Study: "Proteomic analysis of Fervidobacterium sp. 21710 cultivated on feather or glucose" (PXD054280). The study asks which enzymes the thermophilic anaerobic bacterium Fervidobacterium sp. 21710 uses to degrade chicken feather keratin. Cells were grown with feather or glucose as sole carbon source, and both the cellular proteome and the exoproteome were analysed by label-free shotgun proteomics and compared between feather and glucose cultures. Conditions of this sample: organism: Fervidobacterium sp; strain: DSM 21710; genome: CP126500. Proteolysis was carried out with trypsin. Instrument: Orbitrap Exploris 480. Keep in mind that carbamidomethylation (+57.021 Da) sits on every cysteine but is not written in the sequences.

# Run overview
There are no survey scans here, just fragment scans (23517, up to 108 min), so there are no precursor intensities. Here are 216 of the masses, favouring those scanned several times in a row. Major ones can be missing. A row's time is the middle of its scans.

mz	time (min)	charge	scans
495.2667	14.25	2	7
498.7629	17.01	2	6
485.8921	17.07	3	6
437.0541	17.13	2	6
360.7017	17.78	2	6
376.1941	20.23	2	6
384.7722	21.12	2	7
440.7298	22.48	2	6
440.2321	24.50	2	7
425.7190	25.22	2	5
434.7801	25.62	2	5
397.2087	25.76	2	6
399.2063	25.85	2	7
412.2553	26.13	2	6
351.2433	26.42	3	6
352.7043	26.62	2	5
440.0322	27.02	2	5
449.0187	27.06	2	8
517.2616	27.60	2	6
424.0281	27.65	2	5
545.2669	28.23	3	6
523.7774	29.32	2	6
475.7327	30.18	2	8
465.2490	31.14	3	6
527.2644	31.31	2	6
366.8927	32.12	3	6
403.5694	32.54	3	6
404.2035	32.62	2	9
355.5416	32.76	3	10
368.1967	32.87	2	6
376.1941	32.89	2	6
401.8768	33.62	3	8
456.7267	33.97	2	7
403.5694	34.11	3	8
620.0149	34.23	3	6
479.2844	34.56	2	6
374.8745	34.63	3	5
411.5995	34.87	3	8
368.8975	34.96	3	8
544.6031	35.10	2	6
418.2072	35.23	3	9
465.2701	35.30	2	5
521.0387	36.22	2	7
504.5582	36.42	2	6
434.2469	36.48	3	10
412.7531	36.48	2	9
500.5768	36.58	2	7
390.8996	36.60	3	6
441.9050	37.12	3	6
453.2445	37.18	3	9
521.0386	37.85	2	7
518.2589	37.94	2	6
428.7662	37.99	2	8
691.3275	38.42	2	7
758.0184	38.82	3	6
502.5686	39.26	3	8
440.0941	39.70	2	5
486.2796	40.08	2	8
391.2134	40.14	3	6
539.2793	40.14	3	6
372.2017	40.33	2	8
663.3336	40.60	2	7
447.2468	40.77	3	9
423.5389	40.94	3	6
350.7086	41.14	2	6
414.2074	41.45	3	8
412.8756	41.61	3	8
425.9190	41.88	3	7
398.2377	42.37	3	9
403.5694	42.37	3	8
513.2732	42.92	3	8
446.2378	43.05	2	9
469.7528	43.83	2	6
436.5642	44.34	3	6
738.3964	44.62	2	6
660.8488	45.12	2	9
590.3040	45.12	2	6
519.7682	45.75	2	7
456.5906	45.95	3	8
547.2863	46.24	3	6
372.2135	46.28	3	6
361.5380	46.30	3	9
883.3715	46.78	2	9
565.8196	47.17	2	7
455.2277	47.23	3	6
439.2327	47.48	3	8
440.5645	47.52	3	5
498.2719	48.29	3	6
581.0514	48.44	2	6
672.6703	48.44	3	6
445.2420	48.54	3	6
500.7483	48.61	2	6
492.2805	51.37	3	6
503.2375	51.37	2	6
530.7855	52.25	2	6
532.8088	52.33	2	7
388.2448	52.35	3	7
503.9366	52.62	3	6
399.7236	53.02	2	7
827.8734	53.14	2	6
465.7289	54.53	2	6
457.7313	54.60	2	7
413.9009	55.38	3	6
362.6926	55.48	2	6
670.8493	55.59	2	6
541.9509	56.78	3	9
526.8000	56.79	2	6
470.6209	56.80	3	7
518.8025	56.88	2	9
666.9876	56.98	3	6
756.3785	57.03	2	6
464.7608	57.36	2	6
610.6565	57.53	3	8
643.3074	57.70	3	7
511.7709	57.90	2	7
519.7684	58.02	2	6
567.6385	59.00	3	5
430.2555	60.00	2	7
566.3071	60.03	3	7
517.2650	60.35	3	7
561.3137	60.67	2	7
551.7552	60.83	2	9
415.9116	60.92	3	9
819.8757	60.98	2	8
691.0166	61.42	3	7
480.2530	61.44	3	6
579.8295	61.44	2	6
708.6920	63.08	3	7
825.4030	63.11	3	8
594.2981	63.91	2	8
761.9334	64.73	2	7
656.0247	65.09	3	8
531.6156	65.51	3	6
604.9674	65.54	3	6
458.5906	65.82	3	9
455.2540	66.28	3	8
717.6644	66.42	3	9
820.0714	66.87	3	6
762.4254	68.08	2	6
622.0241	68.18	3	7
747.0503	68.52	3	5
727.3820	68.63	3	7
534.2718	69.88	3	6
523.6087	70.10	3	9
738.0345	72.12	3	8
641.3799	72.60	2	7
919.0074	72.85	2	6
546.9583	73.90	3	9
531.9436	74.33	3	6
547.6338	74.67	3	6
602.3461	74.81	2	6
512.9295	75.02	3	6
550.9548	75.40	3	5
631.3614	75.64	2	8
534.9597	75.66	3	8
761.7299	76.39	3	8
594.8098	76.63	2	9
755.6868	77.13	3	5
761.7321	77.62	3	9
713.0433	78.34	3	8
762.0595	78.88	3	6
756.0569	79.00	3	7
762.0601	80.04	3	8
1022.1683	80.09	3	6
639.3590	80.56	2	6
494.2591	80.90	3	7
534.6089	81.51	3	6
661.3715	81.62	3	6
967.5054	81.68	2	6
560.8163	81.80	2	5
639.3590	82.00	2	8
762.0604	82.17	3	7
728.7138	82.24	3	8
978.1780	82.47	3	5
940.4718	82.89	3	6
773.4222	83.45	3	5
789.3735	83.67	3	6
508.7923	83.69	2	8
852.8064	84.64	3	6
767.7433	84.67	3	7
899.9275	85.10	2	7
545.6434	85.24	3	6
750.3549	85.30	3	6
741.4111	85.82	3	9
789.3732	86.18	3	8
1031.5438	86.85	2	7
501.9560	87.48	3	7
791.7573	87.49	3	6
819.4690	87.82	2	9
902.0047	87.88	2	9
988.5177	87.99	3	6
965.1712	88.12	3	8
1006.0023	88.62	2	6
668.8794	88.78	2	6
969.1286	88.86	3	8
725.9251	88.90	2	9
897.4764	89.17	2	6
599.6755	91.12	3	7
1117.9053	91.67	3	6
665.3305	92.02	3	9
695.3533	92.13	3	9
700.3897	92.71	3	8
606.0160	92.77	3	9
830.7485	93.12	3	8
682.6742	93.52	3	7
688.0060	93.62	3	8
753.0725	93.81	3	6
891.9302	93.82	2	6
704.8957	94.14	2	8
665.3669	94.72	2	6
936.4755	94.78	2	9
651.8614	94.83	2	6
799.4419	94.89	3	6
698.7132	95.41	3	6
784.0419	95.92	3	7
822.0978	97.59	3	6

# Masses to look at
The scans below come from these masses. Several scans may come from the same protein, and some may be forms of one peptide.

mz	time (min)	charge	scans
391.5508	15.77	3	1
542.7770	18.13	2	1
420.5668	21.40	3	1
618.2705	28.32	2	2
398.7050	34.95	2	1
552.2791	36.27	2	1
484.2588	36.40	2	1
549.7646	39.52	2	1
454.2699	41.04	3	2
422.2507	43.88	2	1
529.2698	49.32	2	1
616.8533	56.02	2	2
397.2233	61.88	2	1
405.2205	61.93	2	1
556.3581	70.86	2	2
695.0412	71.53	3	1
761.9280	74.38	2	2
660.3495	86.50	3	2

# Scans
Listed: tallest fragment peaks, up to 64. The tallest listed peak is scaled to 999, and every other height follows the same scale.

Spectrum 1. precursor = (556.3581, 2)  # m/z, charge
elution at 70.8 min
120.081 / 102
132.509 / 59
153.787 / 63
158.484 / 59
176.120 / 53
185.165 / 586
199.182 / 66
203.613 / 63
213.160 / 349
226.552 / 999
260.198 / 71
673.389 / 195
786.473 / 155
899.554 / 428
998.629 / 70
Explained peaks: 185.165 a2+ | 213.160 b2+ | 260.198 y2+ | 673.389 y6+ | 786.473 y7+ | 899.554 y8+ | 998.629 y9+
Putative IDs: {"IVLIENGILK": 0.99}

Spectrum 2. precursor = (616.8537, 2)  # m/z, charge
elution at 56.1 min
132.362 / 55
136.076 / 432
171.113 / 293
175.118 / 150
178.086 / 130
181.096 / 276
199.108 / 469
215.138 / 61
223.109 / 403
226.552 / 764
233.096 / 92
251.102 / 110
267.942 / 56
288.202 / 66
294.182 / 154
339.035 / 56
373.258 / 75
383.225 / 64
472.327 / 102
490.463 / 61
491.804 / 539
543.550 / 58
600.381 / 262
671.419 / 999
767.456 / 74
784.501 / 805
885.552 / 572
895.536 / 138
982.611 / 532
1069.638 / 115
Explained peaks: 136.076 Imm-Y | 171.113 PT-CO internal | 175.118 y1+ | 181.096 PT-H2O internal | 199.108 PT internal | 215.138 TI internal | 223.109 a2+ | 233.096 b2-H2O+ | 251.102 b2+ | 373.258 y3+ | 472.327 y4+ | 491.804 y9++ | 600.381 y5+ | 671.419 y6+ | 784.501 y7+ | 885.552 y8+ | 982.611 y9+ | 1069.638 y10+
Putative IDs: {"YSPTIAQVVVR": 0.99}

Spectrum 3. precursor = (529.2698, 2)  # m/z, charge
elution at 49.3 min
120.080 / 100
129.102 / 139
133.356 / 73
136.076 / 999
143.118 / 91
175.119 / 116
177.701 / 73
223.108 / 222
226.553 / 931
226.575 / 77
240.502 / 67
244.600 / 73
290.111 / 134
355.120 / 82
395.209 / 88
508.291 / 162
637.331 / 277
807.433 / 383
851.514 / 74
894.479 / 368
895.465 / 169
Explained peaks: 136.076 Imm-Y | 175.119 y1+ | 223.108 a2+ | 290.111 b3-H2O+ | 395.209 y3+ | 508.291 y4+ | 637.331 y5+ | 807.433 y7+ | 894.479 y8+
Putative IDs: {"YSGIEIGYR": 0.99}

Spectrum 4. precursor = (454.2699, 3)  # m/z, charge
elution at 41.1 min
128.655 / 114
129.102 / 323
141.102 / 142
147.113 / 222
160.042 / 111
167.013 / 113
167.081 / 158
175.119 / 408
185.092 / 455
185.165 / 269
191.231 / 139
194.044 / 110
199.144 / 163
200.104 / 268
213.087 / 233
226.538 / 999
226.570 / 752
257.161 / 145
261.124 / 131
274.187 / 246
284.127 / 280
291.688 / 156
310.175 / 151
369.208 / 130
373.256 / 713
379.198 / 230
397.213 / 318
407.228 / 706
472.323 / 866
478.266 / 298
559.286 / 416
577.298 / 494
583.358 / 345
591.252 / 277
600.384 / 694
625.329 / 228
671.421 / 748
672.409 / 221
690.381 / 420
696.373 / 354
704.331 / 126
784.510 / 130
Relative to scan 2, this peptide measures about 128.10 Da heavier. The peaks in common include scan 2's y1+, y3+, y4+, y5+, y6+ and y7+. Moved by the same mass: that scan's b2+ to 379.198 (b3+ here).
Explained peaks: 167.081 SP-H2O internal | 175.119 y1+ | 185.092 SP internal | 199.144 VV internal | 200.104 AQ internal | 257.161 y2-NH3+ | 274.187 y2+ | 373.256 y3+ | 379.198 b3+ | 472.323 y4+ | 559.286 b5-H2O+ | 577.298 b5+ | 583.358 y5-NH3+ | 600.384 y5+ | 671.421 y6+ | 690.381 b6+ | 784.510 y7+
Putative IDs: {"KYSPTIAQVVVR": 0.99}
Another precursor seems to contribute: DPAFAPYK, charge 2, m/z 454.73; its peaks: 147.113 y1+ | 213.087 b2+ | 284.127 b3+ | 310.175 y2+ | 407.228 y3+ | 478.266 y4+ | 696.373 y6+

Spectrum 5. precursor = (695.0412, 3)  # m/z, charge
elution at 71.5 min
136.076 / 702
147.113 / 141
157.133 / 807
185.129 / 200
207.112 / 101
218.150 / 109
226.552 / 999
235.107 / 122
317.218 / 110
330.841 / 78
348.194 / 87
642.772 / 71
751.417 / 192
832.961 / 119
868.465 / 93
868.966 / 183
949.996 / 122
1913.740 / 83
Explained peaks: 136.076 Imm-Y | 147.113 y1+ | 157.133 a2+ | 185.129 b2+ | 207.112 YA-CO internal | 218.150 y2+ | 235.107 YA internal | 317.218 y3+ | 348.194 b3+ | 751.417 y14++ | 868.465 y16++ | 868.966 y16++ isotope | 949.996 y17++
Putative IDs: {"AIYAYTNDLSKDNILAVAK": 0.90}

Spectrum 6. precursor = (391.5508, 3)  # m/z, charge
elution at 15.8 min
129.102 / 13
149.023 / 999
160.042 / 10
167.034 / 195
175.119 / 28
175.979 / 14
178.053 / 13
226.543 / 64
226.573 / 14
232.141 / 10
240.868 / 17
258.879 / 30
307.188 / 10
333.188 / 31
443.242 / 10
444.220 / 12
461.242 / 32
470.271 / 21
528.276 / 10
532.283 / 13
Explained peaks: 175.119 y1+ | 232.141 y2+ | 333.188 y3+ | 443.242 y4-H2O+ | 444.220 y4-NH3+ | 461.242 y4+ | 528.276 b5+ | 532.283 y5+
Putative IDs: {"NGKVELAQTGR": 0.90}

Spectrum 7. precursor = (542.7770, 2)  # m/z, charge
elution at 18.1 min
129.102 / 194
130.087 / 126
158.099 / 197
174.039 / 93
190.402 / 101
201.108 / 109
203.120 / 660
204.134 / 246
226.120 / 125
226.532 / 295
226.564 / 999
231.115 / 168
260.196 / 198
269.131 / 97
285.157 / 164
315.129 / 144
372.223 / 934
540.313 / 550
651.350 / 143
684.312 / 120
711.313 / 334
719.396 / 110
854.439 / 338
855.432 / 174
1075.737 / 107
Explained peaks: 129.102 y1-H2O+ | 130.087 y1-NH3+ | 203.120 a2+ | 204.134 y2+ | 226.120 QP internal | 231.115 b2+ | 315.129 DAQ internal | 372.223 y4+ | 540.313 y6+ | 651.350 y7-NH3+ | 854.439 y9+
Putative IDs: {"MVDAQPAPAGK": 0.90}

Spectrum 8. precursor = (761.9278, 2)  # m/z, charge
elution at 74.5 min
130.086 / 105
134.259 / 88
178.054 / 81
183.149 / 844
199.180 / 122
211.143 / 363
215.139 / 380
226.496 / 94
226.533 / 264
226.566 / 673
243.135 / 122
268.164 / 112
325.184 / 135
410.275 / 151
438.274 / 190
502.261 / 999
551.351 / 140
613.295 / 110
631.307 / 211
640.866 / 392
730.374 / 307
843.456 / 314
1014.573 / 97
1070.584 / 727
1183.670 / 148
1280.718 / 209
Explained peaks: 130.086 y1-NH3+ | 183.149 IP-CO internal | 211.143 IP internal | 215.139 a2+ | 243.135 b2+ | 268.164 PIG internal | 325.184 PIGG internal | 438.274 PIGGL internal | 502.261 y5+ | 613.295 y6-H2O+ | 631.307 y6+ | 640.866 y13++ | 730.374 y7+ | 843.456 y8+ | 1070.584 y11+ | 1183.670 y12+ | 1280.718 y13+
Putative IDs: {"EIPIGGLIVEPGNSK": 0.99}

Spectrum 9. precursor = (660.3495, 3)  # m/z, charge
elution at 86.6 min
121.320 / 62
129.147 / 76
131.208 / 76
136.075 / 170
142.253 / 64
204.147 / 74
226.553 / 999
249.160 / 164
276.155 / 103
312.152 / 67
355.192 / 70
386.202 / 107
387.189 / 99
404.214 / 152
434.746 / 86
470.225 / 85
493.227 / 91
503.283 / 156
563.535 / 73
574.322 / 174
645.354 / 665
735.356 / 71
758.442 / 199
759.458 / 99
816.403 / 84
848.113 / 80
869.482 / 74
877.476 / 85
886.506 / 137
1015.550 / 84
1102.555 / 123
Explained peaks: 136.075 Imm-Y | 249.160 a2+ | 276.155 y2+ | 386.202 y3-H2O+ | 387.189 y3-NH3+ | 404.214 y3+ | 434.746 y8-H2O++ | 493.227 b4+ | 503.283 y4+ | 574.322 y5+ | 645.354 y6+ | 758.442 y7+ | 869.482 y8-NH3+ | 877.476 b8+ | 886.506 y8+ | 1015.550 y9+ | 1102.555 y10+
Putative IDs: {"IYDTLGTLSEQIAAVQEK": 0.99}

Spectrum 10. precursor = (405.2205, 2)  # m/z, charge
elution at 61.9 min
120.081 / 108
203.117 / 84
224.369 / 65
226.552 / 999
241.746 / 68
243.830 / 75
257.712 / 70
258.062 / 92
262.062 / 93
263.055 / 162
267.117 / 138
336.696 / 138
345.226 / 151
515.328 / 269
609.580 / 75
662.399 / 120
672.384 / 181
Explained peaks: 120.081 Imm-F | 267.117 a2+ | 345.226 y3+ | 515.328 y5+ | 662.399 y6+
Putative IDs: {"M(+15.99)FGIGIR": 0.99}

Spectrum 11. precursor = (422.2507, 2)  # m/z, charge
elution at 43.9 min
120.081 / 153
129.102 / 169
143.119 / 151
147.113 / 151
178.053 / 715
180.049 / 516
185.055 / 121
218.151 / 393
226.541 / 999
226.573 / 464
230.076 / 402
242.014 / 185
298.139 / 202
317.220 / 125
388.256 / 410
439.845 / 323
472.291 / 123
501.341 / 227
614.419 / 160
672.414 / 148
Compared with scan 5, this peptide measures about 1239.61 Da lighter. Recurring here: scan 5's y1+, y2+ and y3+.
Explained peaks: 129.102 y1-H2O+ | 147.113 y1+ | 218.151 y2+ | 230.076 b2+ | 317.220 y3+ | 388.256 y4+ | 501.341 y5+ | 614.419 y6+
Putative IDs: {"DNILAVAK": 0.99}

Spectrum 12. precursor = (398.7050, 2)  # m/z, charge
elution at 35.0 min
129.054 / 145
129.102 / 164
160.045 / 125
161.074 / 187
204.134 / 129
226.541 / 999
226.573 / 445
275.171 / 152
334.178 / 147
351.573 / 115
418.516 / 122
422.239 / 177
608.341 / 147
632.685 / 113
Explained peaks: 129.102 y1-H2O+ | 161.074 a2+ | 204.134 y2+ | 275.171 y3+ | 334.178 SVF internal | 422.239 y4+ | 608.341 y6+
Putative IDs: {"GMSVFAGK": 0.99}

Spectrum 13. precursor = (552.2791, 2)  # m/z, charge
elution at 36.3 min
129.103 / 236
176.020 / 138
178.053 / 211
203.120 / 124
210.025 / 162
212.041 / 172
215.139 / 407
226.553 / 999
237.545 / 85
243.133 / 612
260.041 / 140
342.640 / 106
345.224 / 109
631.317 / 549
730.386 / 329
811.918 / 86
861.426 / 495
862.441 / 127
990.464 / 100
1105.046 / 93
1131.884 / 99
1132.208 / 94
Explained peaks: 215.139 a2+ | 243.133 b2+ | 345.224 y3+ | 631.317 y6+ | 730.386 y7+ | 861.426 y8+ | 990.464 y9+
Putative IDs: {"IEMVGNDVAR": 0.99}

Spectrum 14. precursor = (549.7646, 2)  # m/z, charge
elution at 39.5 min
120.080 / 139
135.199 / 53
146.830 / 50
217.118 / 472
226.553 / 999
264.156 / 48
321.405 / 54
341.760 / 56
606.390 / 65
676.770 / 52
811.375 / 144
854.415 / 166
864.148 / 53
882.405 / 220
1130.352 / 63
Explained peaks: 120.080 Imm-F | 217.118 y2+ | 811.375 b6+ | 854.415 a7+ | 882.405 b7+
Putative IDs: {"RQDYTFAPT": 0.70}

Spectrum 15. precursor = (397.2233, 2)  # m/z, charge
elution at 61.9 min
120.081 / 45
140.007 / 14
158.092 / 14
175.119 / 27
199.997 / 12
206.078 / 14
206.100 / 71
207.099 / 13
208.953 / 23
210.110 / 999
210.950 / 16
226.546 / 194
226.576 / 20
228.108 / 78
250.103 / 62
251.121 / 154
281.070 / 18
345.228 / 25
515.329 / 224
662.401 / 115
Relative to scan 10, this peptide measures about 15.99 Da lighter. Shared peaks include that scan's y3+, y5+ and y6+.
Explained peaks: 120.081 Imm-F | 158.092 y1-NH3+ | 175.119 y1+ | 251.121 a2+ | 345.228 y3+ | 515.329 y5+ | 662.401 y6+
Putative IDs: {"MFGIGIR": 0.90, "MFLGLGR": 0.05}
Different peptides fit this precursor.

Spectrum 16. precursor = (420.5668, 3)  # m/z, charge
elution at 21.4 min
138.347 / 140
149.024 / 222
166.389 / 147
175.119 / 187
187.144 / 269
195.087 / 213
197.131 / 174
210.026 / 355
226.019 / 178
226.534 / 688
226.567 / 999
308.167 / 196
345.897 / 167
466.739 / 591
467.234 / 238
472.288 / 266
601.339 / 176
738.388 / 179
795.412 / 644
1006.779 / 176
Explained peaks: 175.119 y1+ | 187.144 a2+ | 195.087 HG internal | 197.131 b2-H2O+ | 466.739 y8++ | 472.288 y4+ | 738.388 y6+ | 795.412 y7+
Putative IDs: {"ITLHGHESPLR": 0.99}

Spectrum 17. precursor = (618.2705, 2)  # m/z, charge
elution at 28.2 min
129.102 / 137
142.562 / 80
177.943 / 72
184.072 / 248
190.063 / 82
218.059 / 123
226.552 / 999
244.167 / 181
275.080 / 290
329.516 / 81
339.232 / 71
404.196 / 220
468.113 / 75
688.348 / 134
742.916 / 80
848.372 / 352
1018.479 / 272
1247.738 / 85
Explained peaks: 129.102 y1-H2O+ | 190.063 a2+ | 218.059 b2+ | 244.167 y2+ | 275.080 b3+ | 404.196 y3+ | 688.348 y6+ | 848.372 y7+ | 1018.479 y9+
Putative IDs: {"GCGLCANVCPK": 0.99}

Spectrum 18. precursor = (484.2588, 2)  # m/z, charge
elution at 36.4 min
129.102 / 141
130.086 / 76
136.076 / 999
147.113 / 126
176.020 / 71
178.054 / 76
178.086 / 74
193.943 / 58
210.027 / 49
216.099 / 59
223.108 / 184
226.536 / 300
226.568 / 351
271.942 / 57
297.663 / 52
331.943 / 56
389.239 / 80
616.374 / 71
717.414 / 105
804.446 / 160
Explained peaks: 129.102 y1-H2O+ | 130.086 y1-NH3+ | 136.076 Imm-Y | 147.113 y1+ | 216.099 TN internal | 223.108 a2+ | 389.239 y3+ | 717.414 y6+ | 804.446 y7+
Putative IDs: {"YSTNIELK": 0.95}

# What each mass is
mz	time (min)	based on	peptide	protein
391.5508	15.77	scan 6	NGKVELAQTGR	TldD/PmbA family protein (A0A7V4NEN2)
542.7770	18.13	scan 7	MVDAQPAPAGK	TldD/PmbA family protein (A0A7V4NEN2)
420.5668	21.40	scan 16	ITLHGHESPLR	DUF3187 family protein (A0A7V4KE76)
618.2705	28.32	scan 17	GCGLCANVCPK	4Fe-4S dicluster domain-containing protein (A0A172T508)
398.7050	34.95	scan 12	GMSVFAGK	TldD/PmbA family protein (A0A7V4NEN2)
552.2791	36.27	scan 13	IEMVGNDVAR	TldD/PmbA family protein (A0A7V4NEN2)
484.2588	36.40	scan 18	YSTNIELK	TldD/PmbA family protein (A0A7V4NEN2)
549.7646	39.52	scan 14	RQDYTFAPT (uncertain)	TldD/PmbA family protein (A0A7V4NEN2), if the peptide is right
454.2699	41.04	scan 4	KYSPTIAQVVVR	TldD/PmbA family protein (A0A7V4NEN2)
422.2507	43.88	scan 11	DNILAVAK	TldD/PmbA family protein (A0A7V4NEN2)
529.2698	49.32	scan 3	YSGIEIGYR	DUF3187 family protein (A0A7V4KE76)
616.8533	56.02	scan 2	YSPTIAQVVVR	TldD/PmbA family protein (A0A7V4NEN2)
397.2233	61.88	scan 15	MFGIGIR	TldD/PmbA family protein (A0A7V4NEN2)
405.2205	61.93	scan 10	M(+15.99)FGIGIR	TldD/PmbA family protein (A0A7V4NEN2)
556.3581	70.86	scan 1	IVLIENGILK	TldD/PmbA family protein (A0A7V4NEN2)
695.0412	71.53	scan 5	AIYAYTNDLSKDNILAVAK	TldD/PmbA family protein (A0A7V4NEN2)
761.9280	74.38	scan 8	EIPIGGLIVEPGNSK	4Fe-4S dicluster domain-containing protein (A0A172T508)
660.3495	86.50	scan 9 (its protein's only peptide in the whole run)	IYDTLGTLSEQIAAVQEK	Uncharacterized protein (A0A172T3Z4) (rests on one peptide)

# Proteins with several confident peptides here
- Scans 1, 2, 4, 5, 6, 7, 10, 11, 12, 13, 15 and 18: 11 peptides of TldD/PmbA family protein (ENT78_07625, A0A7V4NEN2, Fervidobacterium pennivorans). These scans cover residues 33-58, 65-83, 137-148, 222-232, 262-269, 306-315 and 423-432 of its 465 residues. Scan 14 may belong here too.
- Scans 3 and 16: 2 peptides of DUF3187 family protein (ENT78_08505, A0A7V4KE76, Fervidobacterium pennivorans). These scans cover residues 219-238 of its 282 residues.
- Scans 8 and 17: 2 peptides of 4Fe-4S dicluster domain-containing protein (ENL60_02840, A0A172T508, Fervidobacterium pennivorans). These scans cover residues 9-23 and 78-88 of its 116 residues.